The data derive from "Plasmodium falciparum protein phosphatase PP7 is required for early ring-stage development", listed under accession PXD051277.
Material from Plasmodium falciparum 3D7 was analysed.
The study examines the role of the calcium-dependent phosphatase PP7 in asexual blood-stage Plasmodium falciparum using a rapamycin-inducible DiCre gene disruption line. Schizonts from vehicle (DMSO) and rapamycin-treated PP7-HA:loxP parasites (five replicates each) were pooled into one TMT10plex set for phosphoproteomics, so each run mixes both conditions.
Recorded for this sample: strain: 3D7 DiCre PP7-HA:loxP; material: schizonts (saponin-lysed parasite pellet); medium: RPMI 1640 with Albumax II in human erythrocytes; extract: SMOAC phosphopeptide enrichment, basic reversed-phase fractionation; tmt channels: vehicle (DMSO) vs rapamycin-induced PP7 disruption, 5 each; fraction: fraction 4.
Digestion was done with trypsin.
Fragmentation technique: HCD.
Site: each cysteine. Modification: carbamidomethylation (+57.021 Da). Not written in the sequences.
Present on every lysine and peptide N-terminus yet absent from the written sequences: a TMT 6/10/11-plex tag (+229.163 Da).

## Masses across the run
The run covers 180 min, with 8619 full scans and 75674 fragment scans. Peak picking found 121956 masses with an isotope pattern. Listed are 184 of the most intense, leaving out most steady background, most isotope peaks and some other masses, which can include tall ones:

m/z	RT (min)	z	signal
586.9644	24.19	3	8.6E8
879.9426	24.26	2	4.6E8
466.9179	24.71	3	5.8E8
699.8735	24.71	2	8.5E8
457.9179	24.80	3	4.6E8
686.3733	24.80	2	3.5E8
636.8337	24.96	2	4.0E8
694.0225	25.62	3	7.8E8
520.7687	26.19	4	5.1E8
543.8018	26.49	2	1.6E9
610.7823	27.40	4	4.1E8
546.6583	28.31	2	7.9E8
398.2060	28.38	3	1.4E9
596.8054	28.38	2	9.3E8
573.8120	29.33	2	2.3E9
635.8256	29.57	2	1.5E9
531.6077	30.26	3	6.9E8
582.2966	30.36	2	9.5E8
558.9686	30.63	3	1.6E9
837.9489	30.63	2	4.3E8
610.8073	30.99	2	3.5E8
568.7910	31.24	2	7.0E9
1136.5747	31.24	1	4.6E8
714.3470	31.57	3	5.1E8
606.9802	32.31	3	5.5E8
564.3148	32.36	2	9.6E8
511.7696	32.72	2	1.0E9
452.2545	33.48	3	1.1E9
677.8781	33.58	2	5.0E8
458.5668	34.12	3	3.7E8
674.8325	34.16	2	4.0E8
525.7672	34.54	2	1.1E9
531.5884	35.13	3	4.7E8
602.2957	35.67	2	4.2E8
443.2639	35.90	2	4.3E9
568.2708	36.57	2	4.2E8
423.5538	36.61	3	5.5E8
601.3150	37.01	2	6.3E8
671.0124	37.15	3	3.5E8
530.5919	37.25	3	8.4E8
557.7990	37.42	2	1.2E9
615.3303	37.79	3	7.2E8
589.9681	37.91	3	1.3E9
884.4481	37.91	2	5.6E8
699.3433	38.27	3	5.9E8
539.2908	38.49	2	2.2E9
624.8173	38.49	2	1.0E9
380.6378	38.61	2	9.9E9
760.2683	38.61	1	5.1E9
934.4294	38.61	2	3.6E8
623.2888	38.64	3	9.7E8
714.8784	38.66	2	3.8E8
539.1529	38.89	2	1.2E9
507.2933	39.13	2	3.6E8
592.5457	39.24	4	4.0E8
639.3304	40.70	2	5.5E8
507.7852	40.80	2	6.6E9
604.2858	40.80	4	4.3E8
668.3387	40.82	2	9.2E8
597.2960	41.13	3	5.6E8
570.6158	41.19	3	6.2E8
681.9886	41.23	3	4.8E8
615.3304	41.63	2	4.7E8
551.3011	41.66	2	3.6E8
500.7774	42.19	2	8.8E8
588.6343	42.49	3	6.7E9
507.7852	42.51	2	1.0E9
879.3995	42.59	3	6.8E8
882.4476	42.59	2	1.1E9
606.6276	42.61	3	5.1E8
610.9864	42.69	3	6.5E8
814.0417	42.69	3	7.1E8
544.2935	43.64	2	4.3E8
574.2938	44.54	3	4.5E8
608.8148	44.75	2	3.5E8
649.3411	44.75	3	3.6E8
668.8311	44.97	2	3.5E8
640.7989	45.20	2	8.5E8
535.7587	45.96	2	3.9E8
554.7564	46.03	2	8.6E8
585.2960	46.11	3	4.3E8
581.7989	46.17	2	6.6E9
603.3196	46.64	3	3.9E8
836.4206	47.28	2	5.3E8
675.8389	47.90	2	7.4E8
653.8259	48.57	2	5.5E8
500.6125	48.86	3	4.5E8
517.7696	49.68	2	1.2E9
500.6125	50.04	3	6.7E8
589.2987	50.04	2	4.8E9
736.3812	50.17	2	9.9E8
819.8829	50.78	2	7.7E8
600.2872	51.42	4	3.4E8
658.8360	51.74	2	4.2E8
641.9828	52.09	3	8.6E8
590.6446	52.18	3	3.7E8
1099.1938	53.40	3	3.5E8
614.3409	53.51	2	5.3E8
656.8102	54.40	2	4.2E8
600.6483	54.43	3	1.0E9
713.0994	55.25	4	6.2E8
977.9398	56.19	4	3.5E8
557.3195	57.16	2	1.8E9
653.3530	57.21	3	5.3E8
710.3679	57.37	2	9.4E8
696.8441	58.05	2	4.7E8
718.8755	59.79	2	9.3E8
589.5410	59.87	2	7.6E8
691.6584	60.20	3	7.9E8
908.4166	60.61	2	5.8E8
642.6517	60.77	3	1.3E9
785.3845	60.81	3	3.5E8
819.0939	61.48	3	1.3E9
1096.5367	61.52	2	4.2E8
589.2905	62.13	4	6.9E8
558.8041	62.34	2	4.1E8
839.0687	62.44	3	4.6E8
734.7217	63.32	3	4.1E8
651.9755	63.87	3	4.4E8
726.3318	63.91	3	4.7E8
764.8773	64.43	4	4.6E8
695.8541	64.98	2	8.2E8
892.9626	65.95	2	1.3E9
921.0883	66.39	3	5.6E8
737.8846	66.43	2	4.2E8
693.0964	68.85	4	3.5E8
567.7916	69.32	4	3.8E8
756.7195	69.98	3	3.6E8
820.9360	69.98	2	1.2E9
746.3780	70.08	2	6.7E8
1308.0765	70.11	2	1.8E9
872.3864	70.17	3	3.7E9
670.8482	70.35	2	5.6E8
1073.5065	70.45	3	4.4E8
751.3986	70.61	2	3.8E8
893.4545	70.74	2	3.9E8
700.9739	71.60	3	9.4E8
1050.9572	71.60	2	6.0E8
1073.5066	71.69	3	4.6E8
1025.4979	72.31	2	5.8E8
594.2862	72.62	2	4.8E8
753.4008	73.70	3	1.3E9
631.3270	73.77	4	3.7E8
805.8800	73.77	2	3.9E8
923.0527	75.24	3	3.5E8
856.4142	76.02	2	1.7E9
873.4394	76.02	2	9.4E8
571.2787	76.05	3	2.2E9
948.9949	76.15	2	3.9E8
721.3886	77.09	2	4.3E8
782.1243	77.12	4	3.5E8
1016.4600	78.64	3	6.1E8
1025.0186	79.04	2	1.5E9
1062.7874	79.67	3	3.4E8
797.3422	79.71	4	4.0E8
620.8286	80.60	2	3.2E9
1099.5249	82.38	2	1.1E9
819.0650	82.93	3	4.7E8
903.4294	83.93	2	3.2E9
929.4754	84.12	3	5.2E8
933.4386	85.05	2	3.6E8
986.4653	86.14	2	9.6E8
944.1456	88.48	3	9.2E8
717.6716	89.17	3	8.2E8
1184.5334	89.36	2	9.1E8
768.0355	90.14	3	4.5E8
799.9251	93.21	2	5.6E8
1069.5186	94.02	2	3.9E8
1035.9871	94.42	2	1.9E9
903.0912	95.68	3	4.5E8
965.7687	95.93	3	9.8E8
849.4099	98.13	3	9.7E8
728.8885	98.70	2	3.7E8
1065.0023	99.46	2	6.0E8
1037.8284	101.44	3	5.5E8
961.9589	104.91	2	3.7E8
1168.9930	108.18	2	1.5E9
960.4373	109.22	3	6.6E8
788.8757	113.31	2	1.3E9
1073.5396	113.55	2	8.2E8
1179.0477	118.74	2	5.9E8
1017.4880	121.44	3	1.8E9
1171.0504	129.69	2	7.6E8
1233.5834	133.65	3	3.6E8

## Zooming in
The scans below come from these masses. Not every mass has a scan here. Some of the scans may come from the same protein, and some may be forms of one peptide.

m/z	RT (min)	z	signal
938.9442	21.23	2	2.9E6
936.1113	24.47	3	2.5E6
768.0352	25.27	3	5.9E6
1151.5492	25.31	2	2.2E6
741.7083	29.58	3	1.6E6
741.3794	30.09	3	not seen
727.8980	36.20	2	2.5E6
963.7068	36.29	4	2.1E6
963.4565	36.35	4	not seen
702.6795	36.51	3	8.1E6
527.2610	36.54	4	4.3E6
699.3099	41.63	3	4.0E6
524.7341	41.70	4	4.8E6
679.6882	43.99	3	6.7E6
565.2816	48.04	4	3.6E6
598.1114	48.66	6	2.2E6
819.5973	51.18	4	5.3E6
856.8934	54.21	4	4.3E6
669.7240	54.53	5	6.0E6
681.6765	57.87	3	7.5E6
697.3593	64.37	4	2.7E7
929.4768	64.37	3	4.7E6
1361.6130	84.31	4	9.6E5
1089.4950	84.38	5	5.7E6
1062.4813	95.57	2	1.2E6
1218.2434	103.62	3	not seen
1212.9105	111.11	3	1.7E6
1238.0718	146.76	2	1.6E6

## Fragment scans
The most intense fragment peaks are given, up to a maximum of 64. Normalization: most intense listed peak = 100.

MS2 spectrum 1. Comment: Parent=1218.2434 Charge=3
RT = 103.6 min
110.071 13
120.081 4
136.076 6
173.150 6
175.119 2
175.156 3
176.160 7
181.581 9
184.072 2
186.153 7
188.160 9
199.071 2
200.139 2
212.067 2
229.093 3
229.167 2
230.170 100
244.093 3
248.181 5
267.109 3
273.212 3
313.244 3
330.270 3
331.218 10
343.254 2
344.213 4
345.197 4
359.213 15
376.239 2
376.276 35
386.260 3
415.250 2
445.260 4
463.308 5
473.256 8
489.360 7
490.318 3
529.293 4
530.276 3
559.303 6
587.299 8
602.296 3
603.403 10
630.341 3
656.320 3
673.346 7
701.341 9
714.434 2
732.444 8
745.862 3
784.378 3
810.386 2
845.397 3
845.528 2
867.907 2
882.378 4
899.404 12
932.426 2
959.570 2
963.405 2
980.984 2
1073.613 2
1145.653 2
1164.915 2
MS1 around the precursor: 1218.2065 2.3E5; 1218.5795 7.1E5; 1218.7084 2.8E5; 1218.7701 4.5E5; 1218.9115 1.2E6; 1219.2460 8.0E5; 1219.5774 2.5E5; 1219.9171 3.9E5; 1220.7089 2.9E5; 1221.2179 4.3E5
Labelled peaks:
imm F: 120.081
tag ion: 230.170
a1: 331.218
b1: 359.213
y1: 376.276
a2: 445.260
b2: 473.256
y2: 489.360
a3: 559.303
b3: 587.299
y3: 603.403
a4: 673.346
b4: 701.341
y4-H2O: 714.434
y4: 732.444
b5-CH4SO: 784.378
y5: 845.528
b6-CH4SO: 899.404
y6: 959.570
b6: 963.405
y7: 1073.613
Best candidate: ENNNM(ox)DMS(ph)NEFIKEEEANNIENIK
ID confidence: 95%
Source protein: Inhibitor of growth protein N-terminal histone-binding domain-containing protein (PF3D7_1017600, Q8IJM3)

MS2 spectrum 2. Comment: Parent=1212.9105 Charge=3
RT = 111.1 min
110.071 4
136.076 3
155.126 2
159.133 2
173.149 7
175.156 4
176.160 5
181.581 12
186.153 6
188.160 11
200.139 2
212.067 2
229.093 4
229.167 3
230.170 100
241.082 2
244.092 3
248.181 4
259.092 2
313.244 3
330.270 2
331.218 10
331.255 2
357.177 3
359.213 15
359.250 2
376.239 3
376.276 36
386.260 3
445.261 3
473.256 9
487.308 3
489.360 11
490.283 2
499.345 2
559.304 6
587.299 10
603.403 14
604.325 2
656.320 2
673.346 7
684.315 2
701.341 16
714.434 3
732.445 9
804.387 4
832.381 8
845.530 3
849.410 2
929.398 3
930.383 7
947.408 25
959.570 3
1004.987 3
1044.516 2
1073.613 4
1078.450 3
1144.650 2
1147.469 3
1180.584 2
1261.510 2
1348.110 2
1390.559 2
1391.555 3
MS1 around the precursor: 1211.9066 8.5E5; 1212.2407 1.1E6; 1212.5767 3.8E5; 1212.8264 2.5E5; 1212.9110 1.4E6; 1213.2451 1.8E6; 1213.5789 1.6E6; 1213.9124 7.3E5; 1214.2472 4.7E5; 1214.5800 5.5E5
Compared with scan 1, the neutral mass is about 16.00 Da lighter. The peaks in common include scan 1's b4, y1, y2, y3, y4, y5, y6 and y7. Shifted by that mass: scan 1's b6 to 947.408.
Labelled peaks:
int NN: 229.093
tag ion: 230.170
int EE-H2O: 241.082
int NE: 244.092
int EE: 259.092
a1: 331.218
int NIE: 357.177
b1: 359.213
y1-NH3: 359.250
y1: 376.276
a2: 445.261
b2: 473.256
int KE: 487.308
y2: 489.360
a3: 559.304
b3: 587.299
y3: 603.403
a4: 673.346
b4-NH3: 684.315
b4: 701.341
y4-H2O: 714.434
y4: 732.445
a5: 804.387
b5: 832.381
y5: 845.530
b6-H2O: 929.398
b6-NH3: 930.383
b6: 947.408
y6: 959.570
y7: 1073.613
b7: 1078.450
y8: 1144.650
b8-H3PO4: 1147.469
b9-H3PO4: 1261.510
b10-H3PO4: 1390.559
b10-H3PO4 iso1: 1391.555
Best candidate: ENNNMDMS(ph)NEFIKEEEANNIENIK
ID confidence: 99%
Source protein: Inhibitor of growth protein N-terminal histone-binding domain-containing protein (PF3D7_1017600, Q8IJM3)

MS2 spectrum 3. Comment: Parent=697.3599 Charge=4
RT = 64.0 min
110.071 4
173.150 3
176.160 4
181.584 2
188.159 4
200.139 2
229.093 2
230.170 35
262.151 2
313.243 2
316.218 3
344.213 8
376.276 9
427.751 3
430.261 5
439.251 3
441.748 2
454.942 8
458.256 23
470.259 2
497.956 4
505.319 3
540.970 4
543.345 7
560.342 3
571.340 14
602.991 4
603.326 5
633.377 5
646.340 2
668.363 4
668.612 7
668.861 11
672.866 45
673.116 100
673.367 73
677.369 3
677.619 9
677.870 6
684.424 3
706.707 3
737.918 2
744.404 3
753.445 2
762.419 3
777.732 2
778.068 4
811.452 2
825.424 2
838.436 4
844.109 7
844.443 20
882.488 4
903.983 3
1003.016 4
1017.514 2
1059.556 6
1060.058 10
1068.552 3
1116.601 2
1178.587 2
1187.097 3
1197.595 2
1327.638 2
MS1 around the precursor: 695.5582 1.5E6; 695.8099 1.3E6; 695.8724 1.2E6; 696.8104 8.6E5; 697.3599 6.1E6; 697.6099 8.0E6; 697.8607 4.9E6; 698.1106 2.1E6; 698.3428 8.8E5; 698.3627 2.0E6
Labelled peaks:
tag ion: 230.170
a1: 316.218
b1: 344.213
y1: 376.276
a2: 430.261
y7³⁺: 454.942
b2: 458.256
y8³⁺: 497.956
y2: 505.319
y9³⁺: 540.970
a3: 543.345
y5²⁺: 560.342
b3: 571.340
y11³⁺: 602.991
y11³⁺ iso1: 603.326
y3: 633.377
p-H3PO4⁴⁺: 672.866
p-H3PO4⁴⁺ iso1: 673.116
p-H3PO4⁴⁺ iso2: 673.367
b4: 684.424
y8-NH3²⁺: 737.918
y4-H2O: 744.404
b5-H3PO4: 753.445
y4: 762.419
b6-H3PO4: 882.488
y11²⁺: 903.983
y13-H3PO4²⁺: 1003.016
y14-H3PO4²⁺: 1059.556
y14-H3PO4²⁺ iso1: 1060.058
b8-H3PO4: 1068.552
b9-H3PO4: 1197.595
Best candidate: NNIIS(ph)EGEEESRKEQEK
ID confidence: 99%
Source protein: Inhibitor of growth protein N-terminal histone-binding domain-containing protein (PF3D7_1017600, Q8IJM3)

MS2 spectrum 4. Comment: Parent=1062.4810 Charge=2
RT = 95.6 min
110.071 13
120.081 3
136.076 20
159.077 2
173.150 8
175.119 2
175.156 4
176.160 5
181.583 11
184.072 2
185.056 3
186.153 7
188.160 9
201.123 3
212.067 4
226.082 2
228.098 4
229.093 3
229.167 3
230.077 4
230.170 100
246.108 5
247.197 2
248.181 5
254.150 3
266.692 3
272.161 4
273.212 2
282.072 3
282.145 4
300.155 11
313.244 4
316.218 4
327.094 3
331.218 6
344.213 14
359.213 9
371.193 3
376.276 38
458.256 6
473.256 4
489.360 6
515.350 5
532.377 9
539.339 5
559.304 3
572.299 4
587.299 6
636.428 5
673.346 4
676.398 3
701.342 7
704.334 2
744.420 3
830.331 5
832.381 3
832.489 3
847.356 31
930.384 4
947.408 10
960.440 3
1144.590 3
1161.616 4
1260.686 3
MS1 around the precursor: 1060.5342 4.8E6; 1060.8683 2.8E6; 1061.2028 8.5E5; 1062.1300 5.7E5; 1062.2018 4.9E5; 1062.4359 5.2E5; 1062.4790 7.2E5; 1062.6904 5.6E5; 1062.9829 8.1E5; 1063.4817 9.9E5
Compared with scan 2, the neutral mass is about 1512.76 Da lighter. Shared peaks include that scan's b1, b2, b3, b4, b5, b6, y1 and y2.
Labelled peaks:
imm F: 120.081
tag ion: 230.170
a1: 331.218
b1: 359.213
y1: 376.276
b2: 473.256
y2: 489.360
a3: 559.304
b3: 587.299
y3: 636.428
a4: 673.346
b4: 701.342
b5: 832.381
b6-NH3: 930.384
b6: 947.408
Best candidate: ENNNMDMS(ph)NEFIK
ID confidence: 99%
Source protein: Inhibitor of growth protein N-terminal histone-binding domain-containing protein (PF3D7_1017600, Q8IJM3)

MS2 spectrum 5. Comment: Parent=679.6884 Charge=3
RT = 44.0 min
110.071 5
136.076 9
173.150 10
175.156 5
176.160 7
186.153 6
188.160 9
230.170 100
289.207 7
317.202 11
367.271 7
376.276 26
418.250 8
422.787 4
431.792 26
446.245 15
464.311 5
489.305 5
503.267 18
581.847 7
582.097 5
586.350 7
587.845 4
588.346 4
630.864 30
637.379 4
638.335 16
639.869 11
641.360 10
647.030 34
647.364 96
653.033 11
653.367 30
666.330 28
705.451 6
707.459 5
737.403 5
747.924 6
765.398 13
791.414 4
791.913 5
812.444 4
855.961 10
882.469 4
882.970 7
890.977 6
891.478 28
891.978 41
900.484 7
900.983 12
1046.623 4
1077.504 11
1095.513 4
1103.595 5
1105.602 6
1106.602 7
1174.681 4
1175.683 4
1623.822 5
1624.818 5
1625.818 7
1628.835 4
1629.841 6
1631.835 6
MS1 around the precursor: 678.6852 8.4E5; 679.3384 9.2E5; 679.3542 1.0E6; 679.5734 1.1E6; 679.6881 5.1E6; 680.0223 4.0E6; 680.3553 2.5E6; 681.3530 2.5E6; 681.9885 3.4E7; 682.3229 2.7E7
Labelled peaks:
imm Y: 136.076
tag ion: 230.170
a1: 289.207
b1: 317.202
y2²⁺: 367.271
y1: 376.276
a2: 418.250
y3-H2O²⁺: 422.787
y3²⁺: 431.792
b2: 446.245
y4²⁺: 489.305
b3: 503.267
y6-H3PO4²⁺: 587.845
y6-H3PO4²⁺ iso1: 588.346
y7-H3PO4²⁺: 637.379
a4: 638.335
p-H3PO4³⁺: 647.030
b4: 666.330
a5: 737.403
b5: 765.398
y5-H3PO4: 1046.623
b8-H3PO4: 1077.504
y6-H3PO4: 1174.681
y6-H3PO4 iso1: 1175.683
Best candidate: SEGYVQS(ph)DEKK
ID confidence: 99%
Source protein: Inhibitor of growth protein N-terminal histone-binding domain-containing protein (PF3D7_1017600, Q8IJM3)

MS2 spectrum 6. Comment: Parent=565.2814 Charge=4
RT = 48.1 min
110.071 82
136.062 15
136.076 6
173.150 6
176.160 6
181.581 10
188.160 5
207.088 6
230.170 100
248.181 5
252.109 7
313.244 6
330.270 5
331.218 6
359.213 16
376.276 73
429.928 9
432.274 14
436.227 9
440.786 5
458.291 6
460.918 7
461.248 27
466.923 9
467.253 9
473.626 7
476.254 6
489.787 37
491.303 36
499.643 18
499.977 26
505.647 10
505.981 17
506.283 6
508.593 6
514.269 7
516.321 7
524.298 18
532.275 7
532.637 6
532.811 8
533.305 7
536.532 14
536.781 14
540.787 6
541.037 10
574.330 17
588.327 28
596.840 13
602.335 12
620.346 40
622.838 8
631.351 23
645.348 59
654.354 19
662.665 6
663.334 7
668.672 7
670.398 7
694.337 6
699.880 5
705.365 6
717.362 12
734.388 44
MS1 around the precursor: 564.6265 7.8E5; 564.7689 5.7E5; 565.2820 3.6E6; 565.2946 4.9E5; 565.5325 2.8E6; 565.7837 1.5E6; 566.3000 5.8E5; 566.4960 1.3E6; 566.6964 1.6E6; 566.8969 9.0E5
Labelled peaks:
imm H: 110.071
tag ion: 230.170
int NH: 252.109
a1: 331.218
b1: 359.213
y1: 376.276
b3²⁺: 432.274
y5²⁺: 436.227
b4²⁺: 489.787
y2: 491.303
b2: 506.283
b5-H3PO4²⁺: 524.298
p-H3PO4⁴⁺: 540.787
p-H3PO4⁴⁺ iso1: 541.037
b6-H3PO4²⁺: 588.327
y3-H2O: 602.335
y3: 620.346
b7-H3PO4²⁺: 645.348
b7²⁺: 694.337
y4-NH3: 717.362
y4: 734.388
Best candidate: EFKDS(ph)QNHNEDK
ID confidence: 99%
Source protein: threonine--tRNA ligase (PF3D7_1126000, Q8IIA4)

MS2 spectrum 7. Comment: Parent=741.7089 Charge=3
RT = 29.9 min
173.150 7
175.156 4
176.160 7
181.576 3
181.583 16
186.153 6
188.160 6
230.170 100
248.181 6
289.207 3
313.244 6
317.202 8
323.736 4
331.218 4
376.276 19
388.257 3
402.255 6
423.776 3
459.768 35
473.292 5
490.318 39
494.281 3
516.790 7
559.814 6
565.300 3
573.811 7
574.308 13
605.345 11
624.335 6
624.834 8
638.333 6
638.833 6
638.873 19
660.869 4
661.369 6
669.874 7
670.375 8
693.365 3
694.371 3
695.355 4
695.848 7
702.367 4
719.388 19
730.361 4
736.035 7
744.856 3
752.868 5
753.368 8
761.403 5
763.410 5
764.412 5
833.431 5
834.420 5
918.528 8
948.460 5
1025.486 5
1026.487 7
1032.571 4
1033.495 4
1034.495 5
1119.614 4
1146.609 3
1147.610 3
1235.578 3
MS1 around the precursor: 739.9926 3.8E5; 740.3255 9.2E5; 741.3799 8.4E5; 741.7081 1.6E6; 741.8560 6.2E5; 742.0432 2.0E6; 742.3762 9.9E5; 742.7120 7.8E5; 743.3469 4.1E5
Labelled peaks:
tag ion: 230.170
a1: 289.207
b1: 317.202
y1: 376.276
b3²⁺: 402.255
b4²⁺: 459.768
y2-NH3: 473.292
y2: 490.318
b5²⁺: 516.790
b6-NH3²⁺: 565.300
b6²⁺: 573.811
y3: 605.345
b7²⁺: 638.333
b7²⁺ iso1: 638.833
b8²⁺: 695.355
y4-NH3: 702.367
y4: 719.388
p-NH3³⁺: 736.035
b9²⁺: 752.868
b9²⁺ iso1: 753.368
y5: 834.420
b4: 918.528
y6: 948.460
b5: 1032.571
b6: 1146.609
b6 iso1: 1147.610
Best candidate: SKEDNNENN(deam)NDNK
ID confidence: 65%
Runners-up: SKEDNNEN(deam)NNDNK (prob. 35%)
Source protein: threonine--tRNA ligase (PF3D7_1126000, Q8IIA4)

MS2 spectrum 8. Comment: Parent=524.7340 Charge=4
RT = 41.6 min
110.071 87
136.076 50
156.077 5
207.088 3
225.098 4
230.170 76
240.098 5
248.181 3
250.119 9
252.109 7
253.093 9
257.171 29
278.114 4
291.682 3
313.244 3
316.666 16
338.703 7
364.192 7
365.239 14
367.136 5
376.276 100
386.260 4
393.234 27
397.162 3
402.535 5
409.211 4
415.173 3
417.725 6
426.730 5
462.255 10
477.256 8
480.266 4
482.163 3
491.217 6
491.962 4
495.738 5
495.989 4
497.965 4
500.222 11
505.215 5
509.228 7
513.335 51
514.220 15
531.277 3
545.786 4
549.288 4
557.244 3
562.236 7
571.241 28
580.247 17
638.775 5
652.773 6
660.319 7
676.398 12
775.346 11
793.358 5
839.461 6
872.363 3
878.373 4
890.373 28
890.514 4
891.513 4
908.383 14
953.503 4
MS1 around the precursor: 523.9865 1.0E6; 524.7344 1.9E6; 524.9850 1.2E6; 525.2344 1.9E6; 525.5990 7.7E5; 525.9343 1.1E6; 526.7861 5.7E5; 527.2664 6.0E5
Labelled peaks:
imm H: 110.071
imm Y: 136.076
int DH-CO: 225.098
tag ion: 230.170
int NY-CO: 250.119
int HN: 252.109
int DH: 253.093
y2²⁺: 257.171
int NY: 278.114
y3²⁺: 338.703
y6³⁺: 364.192
a1: 365.239
int DHN: 367.136
y1: 376.276
b1: 393.234
y7³⁺: 402.535
int HNY: 415.173
b2-H2O: 462.255
y5²⁺: 477.256
b2: 480.266
int DDHN: 482.163
y2: 513.335
y6²⁺: 545.786
b3-H3PO4: 549.288
b8-H3PO4²⁺: 580.247
y3: 676.398
b5-H3PO4: 793.358
y4: 839.461
b6-H3PO4: 908.383
y5: 953.503
Best candidate: YSS(ph)EDDHNYYHK
ID confidence: 90%
Runners-up: YS(ph)SEDDHNYYHK (prob. 10%)
Source protein: Pre-mRNA-splicing factor 38 (PF3D7_1132600, Q8II38)

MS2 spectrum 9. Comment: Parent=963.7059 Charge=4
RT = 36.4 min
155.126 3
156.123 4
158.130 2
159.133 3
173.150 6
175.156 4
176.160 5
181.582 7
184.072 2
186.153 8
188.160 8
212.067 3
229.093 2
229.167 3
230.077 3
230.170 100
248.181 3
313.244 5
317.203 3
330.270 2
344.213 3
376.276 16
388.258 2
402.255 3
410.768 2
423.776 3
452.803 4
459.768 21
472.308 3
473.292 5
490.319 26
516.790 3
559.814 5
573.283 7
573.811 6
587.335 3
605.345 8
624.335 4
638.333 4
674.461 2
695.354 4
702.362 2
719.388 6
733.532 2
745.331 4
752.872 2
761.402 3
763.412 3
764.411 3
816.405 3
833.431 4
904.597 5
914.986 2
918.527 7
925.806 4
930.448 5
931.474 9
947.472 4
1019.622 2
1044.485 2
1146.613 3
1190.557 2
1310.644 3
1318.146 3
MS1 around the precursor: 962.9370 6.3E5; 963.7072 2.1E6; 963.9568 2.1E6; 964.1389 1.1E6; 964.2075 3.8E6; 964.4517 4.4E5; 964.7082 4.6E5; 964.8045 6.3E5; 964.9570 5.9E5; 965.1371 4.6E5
Labelled peaks:
tag ion: 230.170
b1: 317.203
y1: 376.276
b3²⁺: 402.255
b4²⁺: 459.768
y2-H2O: 472.308
y2-NH3: 473.292
y2: 490.319
b5²⁺: 516.790
b6²⁺: 573.811
y3-H2O: 587.335
y3: 605.345
b7²⁺: 638.333
b2: 674.461
b8²⁺: 695.354
y4-NH3: 702.362
y4: 719.388
b9²⁺: 752.872
y5-NH3: 816.405
y5: 833.431
b4: 918.527
y6-NH3: 930.448
y6: 947.472
b6: 1146.613
y8: 1190.557
Best candidate: SKEDNNENN(deam)NDNKNNNDNENNNDNK
ID confidence: 40%
Runners-up: SKEDNNENNNDN(deam)KNNNDNENNNDNK (prob. 10%); SKEDNNENNNDNKNN(deam)NDNENNNDNK (prob. 10%); SKEDNNENNN(deam)DNKNNNDNENNNDNK (prob. 10%)
Source protein: threonine--tRNA ligase (PF3D7_1126000, Q8IIA4), if the peptide is right

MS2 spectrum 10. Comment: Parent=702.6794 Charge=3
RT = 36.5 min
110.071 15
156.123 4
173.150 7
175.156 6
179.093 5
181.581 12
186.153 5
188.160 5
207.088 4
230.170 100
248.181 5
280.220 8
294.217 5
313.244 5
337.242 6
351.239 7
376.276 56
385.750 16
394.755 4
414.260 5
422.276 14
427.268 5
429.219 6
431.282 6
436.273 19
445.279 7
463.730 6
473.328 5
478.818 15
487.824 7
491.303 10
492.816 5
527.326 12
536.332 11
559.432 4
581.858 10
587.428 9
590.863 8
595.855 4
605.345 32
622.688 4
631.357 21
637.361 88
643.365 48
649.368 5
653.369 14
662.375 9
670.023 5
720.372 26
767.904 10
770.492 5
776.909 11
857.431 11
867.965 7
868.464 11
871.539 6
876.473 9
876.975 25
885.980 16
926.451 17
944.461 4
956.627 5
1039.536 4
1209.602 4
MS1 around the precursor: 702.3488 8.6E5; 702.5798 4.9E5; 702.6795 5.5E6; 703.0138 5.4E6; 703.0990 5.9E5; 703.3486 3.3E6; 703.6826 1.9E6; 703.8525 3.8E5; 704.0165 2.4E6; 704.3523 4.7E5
Labelled peaks:
imm H: 110.071
tag ion: 230.170
b1²⁺: 294.217
b2²⁺: 351.239
y1: 376.276
b3-H3PO4²⁺: 385.750
y5²⁺: 429.219
b4-H3PO4²⁺: 436.273
y6-H3PO4²⁺: 463.730
y2: 491.303
b5-H3PO4²⁺: 492.816
a1: 559.432
b1: 587.428
y3: 605.345
p-H3PO4³⁺: 670.023
y4: 720.372
b3-H3PO4: 770.492
y5: 857.431
b3: 868.464
b4-H3PO4: 871.539
y6-H3PO4: 926.451
y7-H3PO4: 1039.536
Best candidate: KNS(ph)TIS(ph)HDNDK
ID confidence: 95%
Runners-up: KNST(ph)IS(ph)HDNDK (prob. 5%)
Source protein: Inhibitor of growth protein N-terminal histone-binding domain-containing protein (PF3D7_1017600, Q8IJM3)

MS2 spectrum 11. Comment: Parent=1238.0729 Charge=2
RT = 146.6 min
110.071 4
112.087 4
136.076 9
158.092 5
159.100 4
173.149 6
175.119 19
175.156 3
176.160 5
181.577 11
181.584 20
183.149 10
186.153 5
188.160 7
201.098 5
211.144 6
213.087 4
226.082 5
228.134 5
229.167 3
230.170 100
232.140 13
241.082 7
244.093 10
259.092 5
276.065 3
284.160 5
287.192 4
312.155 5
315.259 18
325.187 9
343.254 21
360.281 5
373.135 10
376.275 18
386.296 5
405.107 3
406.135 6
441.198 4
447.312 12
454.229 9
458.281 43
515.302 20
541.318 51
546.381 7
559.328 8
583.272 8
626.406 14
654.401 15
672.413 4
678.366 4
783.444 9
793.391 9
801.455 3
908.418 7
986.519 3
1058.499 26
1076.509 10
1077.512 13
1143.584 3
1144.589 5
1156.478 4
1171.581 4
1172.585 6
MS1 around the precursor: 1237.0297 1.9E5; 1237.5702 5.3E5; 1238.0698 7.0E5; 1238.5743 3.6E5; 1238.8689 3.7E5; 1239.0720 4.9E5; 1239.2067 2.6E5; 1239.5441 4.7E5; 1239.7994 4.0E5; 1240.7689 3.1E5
Labelled peaks: no assignments
Best candidate: unidentified

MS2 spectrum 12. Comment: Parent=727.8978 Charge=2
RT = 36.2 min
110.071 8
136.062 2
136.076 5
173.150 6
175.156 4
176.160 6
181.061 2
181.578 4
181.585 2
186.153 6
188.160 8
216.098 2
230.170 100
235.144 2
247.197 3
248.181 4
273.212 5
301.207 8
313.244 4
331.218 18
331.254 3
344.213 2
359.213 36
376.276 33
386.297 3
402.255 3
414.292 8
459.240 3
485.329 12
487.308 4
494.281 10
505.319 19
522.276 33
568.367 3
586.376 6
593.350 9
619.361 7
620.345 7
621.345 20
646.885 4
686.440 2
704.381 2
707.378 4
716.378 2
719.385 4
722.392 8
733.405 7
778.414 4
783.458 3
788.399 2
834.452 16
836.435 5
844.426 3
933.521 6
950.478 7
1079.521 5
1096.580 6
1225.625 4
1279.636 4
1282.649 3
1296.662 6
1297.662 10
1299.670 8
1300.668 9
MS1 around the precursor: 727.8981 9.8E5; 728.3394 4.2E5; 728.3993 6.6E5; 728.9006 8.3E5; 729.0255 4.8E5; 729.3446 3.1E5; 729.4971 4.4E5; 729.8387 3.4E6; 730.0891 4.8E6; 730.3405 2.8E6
Labelled peaks:
imm Y: 136.076
int TN: 216.098
tag ion: 230.170
a1: 331.218
b1: 359.213
y1: 376.276
y2-H2O: 487.308
a2: 494.281
y2: 505.319
b2: 522.276
a3: 593.350
y3: 619.361
b3: 621.345
b4-H2O: 704.381
y4-NH3: 716.378
p-NH3²⁺: 719.385
b4: 722.392
y4: 733.405
y5: 834.452
b5: 836.435
y6: 933.521
b6: 950.478
b7: 1079.521
y7: 1096.580
Best candidate: EYVTNNEK
ID confidence: 99%
Source protein: threonine--tRNA ligase (PF3D7_1126000, Q8IIA4)

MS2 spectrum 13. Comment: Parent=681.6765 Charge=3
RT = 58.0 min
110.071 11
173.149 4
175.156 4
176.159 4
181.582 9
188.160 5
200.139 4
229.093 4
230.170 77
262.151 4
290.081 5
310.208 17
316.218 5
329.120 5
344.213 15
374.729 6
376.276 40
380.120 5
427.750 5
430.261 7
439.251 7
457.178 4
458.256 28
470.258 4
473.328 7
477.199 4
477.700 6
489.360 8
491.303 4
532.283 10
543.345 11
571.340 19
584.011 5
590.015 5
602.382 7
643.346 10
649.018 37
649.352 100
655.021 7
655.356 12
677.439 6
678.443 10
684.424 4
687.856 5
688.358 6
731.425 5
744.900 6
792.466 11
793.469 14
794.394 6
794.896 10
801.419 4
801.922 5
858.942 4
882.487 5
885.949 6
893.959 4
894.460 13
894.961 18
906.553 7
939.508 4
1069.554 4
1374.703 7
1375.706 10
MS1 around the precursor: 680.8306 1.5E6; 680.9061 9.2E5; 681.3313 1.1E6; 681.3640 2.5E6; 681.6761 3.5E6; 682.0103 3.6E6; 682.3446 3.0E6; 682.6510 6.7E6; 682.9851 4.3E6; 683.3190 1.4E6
Against scan 3, this peptide measures about 743.40 Da lighter. Shared peaks include scan 3's b1, b2, b3, b4 and y1. Moved by the same mass, divided by the ion's charge: scan 3's y11²⁺ to 532.283 (y7²⁺ here).
Labelled peaks:
tag ion: 230.170
y3²⁺: 310.208
a1: 316.218
b1: 344.213
y4²⁺: 374.729
y1: 376.276
a2: 430.261
y5²⁺: 439.251
b2: 458.256
y7²⁺: 532.283
a3: 543.345
b3: 571.340
y3-NH3: 602.382
p-H3PO4³⁺: 649.018
b4: 684.424
y10-H3PO4²⁺: 687.856
y10-H3PO4²⁺ iso1: 688.358
y4-NH3: 731.425
y12-H3PO4²⁺: 801.419
y12-H3PO4²⁺ iso1: 801.922
b6-H3PO4: 882.487
b7-H3PO4: 939.508
y10-H3PO4: 1374.703
y10-H3PO4 iso1: 1375.706
Best candidate: NNIIS(ph)EGEEESRK
ID confidence: 99%
Source protein: Inhibitor of growth protein N-terminal histone-binding domain-containing protein (PF3D7_1017600, Q8IJM3)

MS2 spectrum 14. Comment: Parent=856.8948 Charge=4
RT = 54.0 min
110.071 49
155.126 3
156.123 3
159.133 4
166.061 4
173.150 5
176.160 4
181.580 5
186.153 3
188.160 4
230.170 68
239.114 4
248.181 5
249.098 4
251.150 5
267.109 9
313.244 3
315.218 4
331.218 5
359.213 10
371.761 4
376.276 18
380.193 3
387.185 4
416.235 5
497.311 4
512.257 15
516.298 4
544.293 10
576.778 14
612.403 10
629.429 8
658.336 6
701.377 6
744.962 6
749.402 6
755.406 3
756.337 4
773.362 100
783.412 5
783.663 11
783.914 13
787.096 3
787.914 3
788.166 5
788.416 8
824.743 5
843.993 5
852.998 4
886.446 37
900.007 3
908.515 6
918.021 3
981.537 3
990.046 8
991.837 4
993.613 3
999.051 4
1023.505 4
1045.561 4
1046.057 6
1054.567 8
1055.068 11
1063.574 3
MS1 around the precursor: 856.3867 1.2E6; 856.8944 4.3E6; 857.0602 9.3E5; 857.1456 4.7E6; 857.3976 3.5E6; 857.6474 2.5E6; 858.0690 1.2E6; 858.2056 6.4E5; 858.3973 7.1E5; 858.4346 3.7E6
Labelled peaks:
imm H: 110.071
tag ion: 230.170
int HE-CO: 239.114
int HE-H2O: 249.098
int IH: 251.150
int HE: 267.109
y3²⁺: 315.218
a1: 331.218
b1: 359.213
y4²⁺: 371.761
y1: 376.276
int IHE: 380.193
b2: 416.235
y6²⁺: 497.311
b7²⁺: 512.257
a3: 516.298
b3: 544.293
b8²⁺: 576.778
y3-NH3: 612.403
y3: 629.429
b4: 658.336
b5-NH3: 756.337
b5: 773.362
b6: 886.446
y6: 993.613
b7: 1023.505
Best candidate: EGQNDIHEYES(ph)ES(ph)S(ph)KHNIPRK
ID confidence: 30%
Runners-up: EGQNDIHEY(ph)ES(ph)ES(ph)SKHNIPRK (prob. 25%); EGQNDIHEY(ph)ES(ph)ESS(ph)KHNIPRK (prob. 20%); EGQNDIHEY(ph)ESES(ph)S(ph)KHNIPRK (prob. 20%)
Source protein: Inhibitor of growth protein N-terminal histone-binding domain-containing protein (PF3D7_1017600, Q8IJM3)

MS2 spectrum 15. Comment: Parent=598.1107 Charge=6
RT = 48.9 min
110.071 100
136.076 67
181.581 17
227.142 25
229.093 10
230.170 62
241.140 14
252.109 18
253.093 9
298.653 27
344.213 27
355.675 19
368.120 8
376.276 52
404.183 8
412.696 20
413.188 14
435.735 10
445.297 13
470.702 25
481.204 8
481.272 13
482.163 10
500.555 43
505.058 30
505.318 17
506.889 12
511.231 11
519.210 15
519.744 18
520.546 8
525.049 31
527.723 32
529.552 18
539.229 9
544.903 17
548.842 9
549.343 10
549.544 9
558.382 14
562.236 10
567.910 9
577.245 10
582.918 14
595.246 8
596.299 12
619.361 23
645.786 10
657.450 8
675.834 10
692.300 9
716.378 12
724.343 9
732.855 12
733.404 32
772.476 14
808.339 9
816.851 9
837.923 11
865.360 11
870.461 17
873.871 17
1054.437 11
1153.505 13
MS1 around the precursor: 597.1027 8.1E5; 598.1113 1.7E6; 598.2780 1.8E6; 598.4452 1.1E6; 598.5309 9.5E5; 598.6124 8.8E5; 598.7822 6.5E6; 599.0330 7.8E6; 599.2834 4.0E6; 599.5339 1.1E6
Labelled peaks:
imm H: 110.071
imm Y: 136.076
int NN: 229.093
tag ion: 230.170
b2²⁺: 241.140
int HN: 252.109
int HD: 253.093
b3²⁺: 298.653
b1: 344.213
b4²⁺: 355.675
int HDD: 368.120
y1: 376.276
b5-H2O²⁺: 404.183
b5²⁺: 413.188
y5²⁺: 435.735
b6²⁺: 470.702
int HDDL: 481.204
b2: 481.272
int HDND: 482.163
y2: 505.318
b11³⁺: 506.889
b7-NH3²⁺: 519.210
b7²⁺: 527.723
b12³⁺: 544.903
b13³⁺: 582.918
b3: 596.299
y3: 619.361
b9²⁺: 645.786
y9²⁺: 675.834
int PINHDD: 692.300
y4-NH3: 716.378
y10-NH3²⁺: 724.343
y10²⁺: 732.855
y4: 733.404
b5-NH3: 808.339
b12²⁺: 816.851
y12²⁺: 837.923
b13-NH3²⁺: 865.360
y5: 870.461
b13²⁺: 873.871
b7: 1054.437
b8: 1153.505
Best candidate: NHDNDDNVHNNNNYPINHDDLHNNEK
ID confidence: 99%
Source protein: threonine--tRNA ligase (PF3D7_1126000, Q8IIA4)

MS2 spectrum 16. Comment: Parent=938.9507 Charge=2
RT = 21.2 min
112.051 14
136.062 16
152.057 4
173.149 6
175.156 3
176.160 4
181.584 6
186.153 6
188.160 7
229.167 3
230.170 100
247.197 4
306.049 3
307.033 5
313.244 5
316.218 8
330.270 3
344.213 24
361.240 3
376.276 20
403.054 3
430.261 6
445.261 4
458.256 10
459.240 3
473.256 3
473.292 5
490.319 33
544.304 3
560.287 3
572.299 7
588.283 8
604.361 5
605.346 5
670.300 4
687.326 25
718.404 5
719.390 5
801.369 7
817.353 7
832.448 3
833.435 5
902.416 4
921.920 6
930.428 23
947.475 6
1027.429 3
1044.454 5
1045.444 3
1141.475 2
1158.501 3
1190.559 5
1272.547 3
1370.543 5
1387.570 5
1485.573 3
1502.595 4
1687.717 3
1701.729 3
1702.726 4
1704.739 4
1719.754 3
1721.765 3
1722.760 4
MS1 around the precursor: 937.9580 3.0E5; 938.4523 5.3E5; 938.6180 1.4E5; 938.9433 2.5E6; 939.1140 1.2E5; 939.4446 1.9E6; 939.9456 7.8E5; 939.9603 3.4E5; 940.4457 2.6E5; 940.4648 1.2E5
Labelled peaks:
tag ion: 230.170
a1: 316.218
b1: 344.213
y1: 376.276
a2: 430.261
b2: 458.256
y2-NH3: 473.292
y2: 490.319
a3: 544.304
b3: 572.299
y3: 605.346
b4-NH3: 670.300
b4: 687.326
y4: 719.390
b5: 801.369
y5: 833.435
y6: 947.475
b7-NH3: 1027.429
b7: 1044.454
b8-NH3: 1141.475
b8: 1158.501
y8: 1190.559
b9: 1272.547
b10-NH3: 1370.543
b10: 1387.570
Best candidate: NNNDNENNNDNK
ID confidence: 90%
Source protein: threonine--tRNA ligase (PF3D7_1126000, Q8IIA4)

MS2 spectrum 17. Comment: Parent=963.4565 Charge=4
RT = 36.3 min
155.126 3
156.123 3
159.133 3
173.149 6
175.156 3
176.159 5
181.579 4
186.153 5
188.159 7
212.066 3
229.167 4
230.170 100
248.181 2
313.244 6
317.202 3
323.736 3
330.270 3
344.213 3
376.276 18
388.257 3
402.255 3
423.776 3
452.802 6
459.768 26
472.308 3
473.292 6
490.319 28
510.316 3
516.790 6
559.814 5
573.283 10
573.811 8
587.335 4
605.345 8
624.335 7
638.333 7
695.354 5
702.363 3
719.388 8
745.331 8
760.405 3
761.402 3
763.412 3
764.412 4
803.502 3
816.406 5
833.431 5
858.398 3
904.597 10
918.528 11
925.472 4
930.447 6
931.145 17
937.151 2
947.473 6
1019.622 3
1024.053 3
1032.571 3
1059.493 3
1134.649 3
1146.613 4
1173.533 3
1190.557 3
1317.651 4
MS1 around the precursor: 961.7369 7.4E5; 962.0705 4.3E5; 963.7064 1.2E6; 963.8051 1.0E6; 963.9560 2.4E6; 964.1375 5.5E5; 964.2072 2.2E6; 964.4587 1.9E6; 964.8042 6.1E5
Compared with scan 16, the neutral mass is about 1973.91 Da heavier. Recurring here: that scan's y1, y2, y3, y4, y5, y6 and y8.
Labelled peaks:
tag ion: 230.170
b1: 317.202
y1: 376.276
b3²⁺: 402.255
b4²⁺: 459.768
y2-H2O: 472.308
y2-NH3: 473.292
y2: 490.319
b5²⁺: 516.790
b6²⁺: 573.811
y3-H2O: 587.335
y3: 605.345
b7²⁺: 638.333
b8²⁺: 695.354
y4-NH3: 702.363
y4: 719.388
b3: 803.502
y5-NH3: 816.406
y5: 833.431
b11-NH3²⁺: 858.398
b4: 918.528
y6-NH3: 930.447
y6: 947.473
b5: 1032.571
y7-NH3: 1059.493
b6: 1146.613
y8-NH3: 1173.533
y8: 1190.557
Best candidate: SKEDNNENNNDNKNNNDNENNNDNK
ID confidence: 99%
Source protein: threonine--tRNA ligase (PF3D7_1126000, Q8IIA4)

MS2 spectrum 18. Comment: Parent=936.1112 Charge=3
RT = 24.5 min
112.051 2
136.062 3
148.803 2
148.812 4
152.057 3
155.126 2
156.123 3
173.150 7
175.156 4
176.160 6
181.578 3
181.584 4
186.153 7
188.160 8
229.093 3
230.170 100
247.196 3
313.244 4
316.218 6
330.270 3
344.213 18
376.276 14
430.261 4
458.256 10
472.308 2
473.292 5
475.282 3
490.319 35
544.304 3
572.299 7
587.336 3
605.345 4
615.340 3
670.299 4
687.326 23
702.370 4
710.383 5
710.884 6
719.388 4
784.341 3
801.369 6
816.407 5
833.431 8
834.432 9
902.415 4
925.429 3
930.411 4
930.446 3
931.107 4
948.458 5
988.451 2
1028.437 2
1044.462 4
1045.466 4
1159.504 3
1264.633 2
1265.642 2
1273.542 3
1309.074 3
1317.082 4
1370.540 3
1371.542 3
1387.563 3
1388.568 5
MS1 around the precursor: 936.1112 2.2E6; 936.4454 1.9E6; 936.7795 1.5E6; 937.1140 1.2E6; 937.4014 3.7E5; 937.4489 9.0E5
Compared with scan 16, this peptide measures about 929.42 Da heavier. Recurring here: scan 16's b5, b7, b10, y1, y2, y3, y4 and y5.
Labelled peaks:
int NN: 229.093
tag ion: 230.170
a1: 316.218
b1: 344.213
y1: 376.276
a2: 430.261
b2: 458.256
y2-H2O: 472.308
y2-NH3: 473.292
y2: 490.319
a3: 544.304
b3: 572.299
y3-H2O: 587.336
y3: 605.345
b4-NH3: 670.299
b4: 687.326
y8²⁺: 710.383
y8²⁺ iso1: 710.884
y4: 719.388
b5-NH3: 784.341
b5: 801.369
y5-NH3: 816.407
y5: 833.431
y5 iso1: 834.432
a6: 902.415
b6: 930.411
y6: 948.458
b7: 1044.462
b7 iso1: 1045.466
b10-NH3: 1370.540
b10-NH3 iso1: 1371.542
b10: 1387.563
b10 iso1: 1388.568
Best candidate: NNNDNENNNDNKN(deam)NNDNK
ID confidence: 95%
Source protein: threonine--tRNA ligase (PF3D7_1126000, Q8IIA4)

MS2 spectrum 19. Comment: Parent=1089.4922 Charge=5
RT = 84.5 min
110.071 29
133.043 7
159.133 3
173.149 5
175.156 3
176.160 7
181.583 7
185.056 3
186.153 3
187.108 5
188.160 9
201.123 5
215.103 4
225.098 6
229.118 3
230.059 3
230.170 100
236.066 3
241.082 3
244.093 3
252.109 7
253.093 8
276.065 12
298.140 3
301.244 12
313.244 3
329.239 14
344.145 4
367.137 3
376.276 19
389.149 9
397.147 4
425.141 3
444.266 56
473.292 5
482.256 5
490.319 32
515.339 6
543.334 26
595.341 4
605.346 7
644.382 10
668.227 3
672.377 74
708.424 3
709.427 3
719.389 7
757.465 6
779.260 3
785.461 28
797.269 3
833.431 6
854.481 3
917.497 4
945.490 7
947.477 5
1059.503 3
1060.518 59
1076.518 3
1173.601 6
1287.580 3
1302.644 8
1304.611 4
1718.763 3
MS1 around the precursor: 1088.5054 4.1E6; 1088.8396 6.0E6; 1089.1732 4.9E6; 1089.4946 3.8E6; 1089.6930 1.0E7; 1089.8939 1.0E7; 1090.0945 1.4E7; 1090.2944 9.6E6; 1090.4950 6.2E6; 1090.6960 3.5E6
Labelled peaks:
imm H: 110.071
imm C(cam): 133.043
int DV-CO: 187.108
int VE-CO: 201.123
int DV: 215.103
int DH-CO: 225.098
int VE: 229.118
tag ion: 230.170
int NE: 244.093
int HN: 252.109
int DH: 253.093
int CD: 276.065
a1: 301.244
b1: 329.239
int DVE: 344.145
int DHN: 367.137
y1: 376.276
int LCD: 389.149
int GDDH: 425.141
b2: 444.266
y2-NH3: 473.292
y2: 490.319
a3: 515.339
b3: 543.334
y3: 605.346
a4: 644.382
b4: 672.377
y4: 719.389
a5: 757.465
b5: 785.461
y5: 833.431
a6: 917.497
b6: 945.490
y6: 947.477
b7: 1060.518
y7: 1076.518
b8: 1173.601
y9-NH3: 1287.580
b9: 1302.644
y9: 1304.611
b13: 1718.763
Best candidate: VDVELCDIEEGDDHNEEANDEVEEKS(ph)KEDNNENNNDNK
ID confidence: 90%
Source protein: threonine--tRNA ligase (PF3D7_1126000, Q8IIA4)

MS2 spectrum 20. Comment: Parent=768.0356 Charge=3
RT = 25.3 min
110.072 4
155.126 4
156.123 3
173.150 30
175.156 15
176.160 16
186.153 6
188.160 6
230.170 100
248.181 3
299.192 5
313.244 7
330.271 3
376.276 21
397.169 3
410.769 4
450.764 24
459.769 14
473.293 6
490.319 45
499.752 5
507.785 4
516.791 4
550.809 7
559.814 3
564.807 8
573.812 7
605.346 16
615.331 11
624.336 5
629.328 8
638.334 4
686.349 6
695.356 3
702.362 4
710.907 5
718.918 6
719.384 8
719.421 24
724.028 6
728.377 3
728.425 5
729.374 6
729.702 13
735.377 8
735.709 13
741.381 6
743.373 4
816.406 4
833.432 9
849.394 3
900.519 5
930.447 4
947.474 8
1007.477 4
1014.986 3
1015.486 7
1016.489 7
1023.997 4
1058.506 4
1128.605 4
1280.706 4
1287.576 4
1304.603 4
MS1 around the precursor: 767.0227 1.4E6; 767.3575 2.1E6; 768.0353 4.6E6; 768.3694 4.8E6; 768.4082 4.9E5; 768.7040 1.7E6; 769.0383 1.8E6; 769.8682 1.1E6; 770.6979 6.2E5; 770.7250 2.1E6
Relative to scan 19, this peptide measures about 3141.34 Da lighter. The peaks in common include that scan's y1, y2, y3, y4, y5, y6 and y9.
Labelled peaks:
tag ion: 230.170
y1: 376.276
b1: 397.169
b4-H3PO4²⁺: 450.764
y2-NH3: 473.293
y2: 490.319
b4²⁺: 499.752
b5-H3PO4²⁺: 507.785
b6-H3PO4²⁺: 564.807
y3: 605.346
b7-H3PO4²⁺: 629.328
b8-H3PO4²⁺: 686.349
y4-NH3: 702.362
y4: 719.384
p-H3PO4³⁺: 735.377
p-H3PO4³⁺ iso1: 735.709
b9-H3PO4²⁺: 743.373
y5-NH3: 816.406
y5: 833.432
b4-H3PO4: 900.519
y6-NH3: 930.447
y6: 947.474
y7-H2O: 1058.506
b6-H3PO4: 1128.605
y9-NH3: 1287.576
y9: 1304.603
Best candidate: S(ph)KEDNNENNNDNK
ID confidence: 99%
Source protein: threonine--tRNA ligase (PF3D7_1126000, Q8IIA4)

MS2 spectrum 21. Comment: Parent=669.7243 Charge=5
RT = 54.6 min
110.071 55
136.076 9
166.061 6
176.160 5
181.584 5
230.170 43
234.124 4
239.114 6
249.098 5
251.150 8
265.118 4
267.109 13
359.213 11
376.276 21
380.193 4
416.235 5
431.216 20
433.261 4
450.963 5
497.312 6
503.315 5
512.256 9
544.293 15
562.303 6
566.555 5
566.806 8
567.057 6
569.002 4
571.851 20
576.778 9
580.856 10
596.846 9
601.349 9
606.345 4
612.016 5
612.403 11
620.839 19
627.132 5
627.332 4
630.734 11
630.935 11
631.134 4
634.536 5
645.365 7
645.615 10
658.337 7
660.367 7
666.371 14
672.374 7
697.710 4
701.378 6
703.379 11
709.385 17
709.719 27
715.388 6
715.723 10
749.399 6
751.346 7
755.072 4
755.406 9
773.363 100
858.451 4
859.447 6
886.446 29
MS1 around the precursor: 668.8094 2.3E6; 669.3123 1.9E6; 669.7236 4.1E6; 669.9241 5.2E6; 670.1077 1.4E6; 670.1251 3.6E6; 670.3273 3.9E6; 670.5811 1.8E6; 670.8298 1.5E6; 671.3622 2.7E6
Labelled peaks:
imm H: 110.071
imm Y: 136.076
tag ion: 230.170
b1: 359.213
y1: 376.276
int IHE: 380.193
b2: 416.235
y7³⁺: 450.963
y6²⁺: 497.312
b7²⁺: 512.256
b3: 544.293
b8²⁺: 576.778
y3-NH3: 612.403
b4: 658.337
b5: 773.363
a6: 858.451
b6: 886.446
Best candidate: EGQNDIHEYES(ph)ESS(ph)KHNIPRK
ID confidence: 20%
Runners-up: EGQNDIHEYESES(ph)S(ph)KHNIPRK (prob. 20%); EGQNDIHEYES(ph)ES(ph)SKHNIPRK (prob. 20%); EGQNDIHEY(ph)ES(ph)ESSKHNIPRK (prob. 15%)
Source protein: Inhibitor of growth protein N-terminal histone-binding domain-containing protein (PF3D7_1017600, Q8IJM3), if the peptide is right

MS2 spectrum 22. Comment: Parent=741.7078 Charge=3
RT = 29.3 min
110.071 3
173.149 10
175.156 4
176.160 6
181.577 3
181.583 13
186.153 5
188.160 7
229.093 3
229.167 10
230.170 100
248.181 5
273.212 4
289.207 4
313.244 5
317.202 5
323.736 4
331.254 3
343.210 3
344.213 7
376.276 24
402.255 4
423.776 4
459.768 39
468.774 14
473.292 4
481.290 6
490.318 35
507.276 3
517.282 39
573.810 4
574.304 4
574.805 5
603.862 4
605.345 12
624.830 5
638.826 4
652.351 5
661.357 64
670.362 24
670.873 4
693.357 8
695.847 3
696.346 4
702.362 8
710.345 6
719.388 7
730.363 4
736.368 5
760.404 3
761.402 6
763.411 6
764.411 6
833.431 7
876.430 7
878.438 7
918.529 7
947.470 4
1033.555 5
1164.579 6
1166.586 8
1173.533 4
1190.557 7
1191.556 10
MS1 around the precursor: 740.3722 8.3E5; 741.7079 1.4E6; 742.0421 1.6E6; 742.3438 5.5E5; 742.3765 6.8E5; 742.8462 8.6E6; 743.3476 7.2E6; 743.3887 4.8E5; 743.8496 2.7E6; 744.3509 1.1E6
Compared with scan 20, this peptide measures about 78.98 Da lighter. Shared peaks include scan 20's y1, y2, y3, y4, y5 and y6.
Labelled peaks:
tag ion: 230.170
a1: 289.207
b1: 317.202
y1: 376.276
b3²⁺: 402.255
b4²⁺: 459.768
y2-NH3: 473.292
y2: 490.318
b5²⁺: 517.282
b6²⁺: 574.304
b6²⁺ iso1: 574.805
y3: 605.345
b7²⁺: 638.826
b8²⁺: 695.847
b8²⁺ iso1: 696.346
y4-NH3: 702.362
y4: 719.388
y5: 833.431
b4: 918.529
y6: 947.470
b5: 1033.555
y8-NH3: 1173.533
y8: 1190.557
Best candidate: SKEDN(deam)NENNNDNK
ID confidence: 99%
Source protein: threonine--tRNA ligase (PF3D7_1126000, Q8IIA4)

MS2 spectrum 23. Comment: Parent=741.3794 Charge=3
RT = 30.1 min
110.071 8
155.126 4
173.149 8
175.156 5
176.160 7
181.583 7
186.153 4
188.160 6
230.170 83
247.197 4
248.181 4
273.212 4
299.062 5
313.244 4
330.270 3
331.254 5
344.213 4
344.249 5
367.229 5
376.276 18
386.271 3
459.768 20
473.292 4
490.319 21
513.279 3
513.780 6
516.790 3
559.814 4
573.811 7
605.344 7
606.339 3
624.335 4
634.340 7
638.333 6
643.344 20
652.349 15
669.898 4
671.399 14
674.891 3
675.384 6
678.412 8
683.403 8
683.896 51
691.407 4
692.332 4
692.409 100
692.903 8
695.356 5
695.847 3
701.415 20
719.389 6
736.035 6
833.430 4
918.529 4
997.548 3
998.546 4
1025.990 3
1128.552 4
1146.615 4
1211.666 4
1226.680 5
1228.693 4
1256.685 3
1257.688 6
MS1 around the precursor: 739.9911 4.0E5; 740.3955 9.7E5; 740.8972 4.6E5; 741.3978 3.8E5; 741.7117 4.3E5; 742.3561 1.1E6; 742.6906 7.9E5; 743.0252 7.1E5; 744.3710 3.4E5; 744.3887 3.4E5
Relative to scan 22, the neutral mass is about 0.99 Da lighter. Shared peaks include scan 22's b4, b4²⁺, y1, y2, y3, y4 and y5. Moved by the same mass, divided by the ion's charge: scan 22's b5²⁺ to 516.790, b6²⁺ to 573.811, b7²⁺ to 638.333, b8²⁺ to 695.356.
Labelled peaks:
tag ion: 230.170
y1: 376.276
b4²⁺: 459.768
y2-NH3: 473.292
y2: 490.319
b5²⁺: 516.790
b6²⁺: 573.811
y3: 605.344
b7²⁺: 638.333
b8²⁺: 695.356
y4: 719.389
y5: 833.430
b4: 918.529
b6: 1146.615
Best candidate: SKEDNNENNNDNK
ID confidence: 99%
Source protein: threonine--tRNA ligase (PF3D7_1126000, Q8IIA4)

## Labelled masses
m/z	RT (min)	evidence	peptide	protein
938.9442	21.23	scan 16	NNNDNENNNDNK	threonine--tRNA ligase (Q8IIA4)
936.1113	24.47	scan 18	NNNDNENNNDNKN(deam)NNDNK	threonine--tRNA ligase (Q8IIA4)
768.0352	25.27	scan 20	S(ph)KEDNNENNNDNK	threonine--tRNA ligase (Q8IIA4)
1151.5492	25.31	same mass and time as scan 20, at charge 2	S(ph)KEDNNENNNDNK	threonine--tRNA ligase (Q8IIA4)
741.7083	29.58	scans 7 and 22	SKEDN(deam)NENNNDNK	threonine--tRNA ligase (Q8IIA4)
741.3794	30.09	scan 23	SKEDNNENNNDNK	threonine--tRNA ligase (Q8IIA4)
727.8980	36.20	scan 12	EYVTNNEK	threonine--tRNA ligase (Q8IIA4)
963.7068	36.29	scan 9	SKEDNNENN(deam)NDNKNNNDNENNNDNK (only a guess)	threonine--tRNA ligase (Q8IIA4), if the peptide is right
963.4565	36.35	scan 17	SKEDNNENNNDNKNNNDNENNNDNK	threonine--tRNA ligase (Q8IIA4)
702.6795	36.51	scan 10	KNS(ph)TIS(ph)HDNDK (site uncertain)	Inhibitor of growth protein N-terminal histone-binding domain-containing protein (Q8IJM3)
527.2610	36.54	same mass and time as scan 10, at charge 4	KNS(ph)TIS(ph)HDNDK (site uncertain)	Inhibitor of growth protein N-terminal histone-binding domain-containing protein (Q8IJM3)
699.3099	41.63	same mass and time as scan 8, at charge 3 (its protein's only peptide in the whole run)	YSS(ph)EDDHNYYHK (site uncertain)	Pre-mRNA-splicing factor 38 (Q8II38) (rests on one peptide)
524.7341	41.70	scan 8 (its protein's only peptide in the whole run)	YSS(ph)EDDHNYYHK (site uncertain)	Pre-mRNA-splicing factor 38 (Q8II38) (rests on one peptide)
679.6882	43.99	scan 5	SEGYVQS(ph)DEKK	Inhibitor of growth protein N-terminal histone-binding domain-containing protein (Q8IJM3)
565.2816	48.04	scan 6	EFKDS(ph)QNHNEDK	threonine--tRNA ligase (Q8IIA4)
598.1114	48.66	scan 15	NHDNDDNVHNNNNYPINHDDLHNNEK	threonine--tRNA ligase (Q8IIA4)
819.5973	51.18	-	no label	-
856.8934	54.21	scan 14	EGQNDIHEYES(ph)ES(ph)S(ph)KHNIPRK (site uncertain)	Inhibitor of growth protein N-terminal histone-binding domain-containing protein (Q8IJM3)
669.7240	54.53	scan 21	EGQNDIHEYES(ph)ESS(ph)KHNIPRK (only a guess)	Inhibitor of growth protein N-terminal histone-binding domain-containing protein (Q8IJM3), if the peptide is right
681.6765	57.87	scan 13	NNIIS(ph)EGEEESRK	Inhibitor of growth protein N-terminal histone-binding domain-containing protein (Q8IJM3)
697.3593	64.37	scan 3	NNIIS(ph)EGEEESRKEQEK	Inhibitor of growth protein N-terminal histone-binding domain-containing protein (Q8IJM3)
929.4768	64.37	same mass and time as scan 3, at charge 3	NNIIS(ph)EGEEESRKEQEK	Inhibitor of growth protein N-terminal histone-binding domain-containing protein (Q8IJM3)
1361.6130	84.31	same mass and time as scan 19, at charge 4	VDVELCDIEEGDDHNEEANDEVEEKS(ph)KEDNNENNNDNK	threonine--tRNA ligase (Q8IIA4)
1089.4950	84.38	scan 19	VDVELCDIEEGDDHNEEANDEVEEKS(ph)KEDNNENNNDNK	threonine--tRNA ligase (Q8IIA4)
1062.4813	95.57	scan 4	ENNNMDMS(ph)NEFIK	Inhibitor of growth protein N-terminal histone-binding domain-containing protein (Q8IJM3)
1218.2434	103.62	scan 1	ENNNM(ox)DMS(ph)NEFIKEEEANNIENIK	Inhibitor of growth protein N-terminal histone-binding domain-containing protein (Q8IJM3)
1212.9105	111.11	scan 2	ENNNMDMS(ph)NEFIKEEEANNIENIK	Inhibitor of growth protein N-terminal histone-binding domain-containing protein (Q8IJM3)
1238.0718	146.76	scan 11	no label	-

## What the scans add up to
- Scans 1, 2, 3, 4, 5, 10, 13 and 14: 7 peptides of Inhibitor of growth protein N-terminal histone-binding domain-containing protein (PF3D7_1017600, Q8IJM3). These scans cover residues 127-161, 226-236, 262-278 and 601-621 of its 971 residues. Scan 21 may belong here too.
- Scans 6, 7, 12, 15, 16, 17, 18, 19, 20, 22 and 23: 8 peptides of threonine--tRNA ligase (PF3D7_1126000, Q8IIA4). These scans cover residues 254-309, 788-795, 802-827 and 829-840 of its 1013 residues. Scan 9 may belong here too.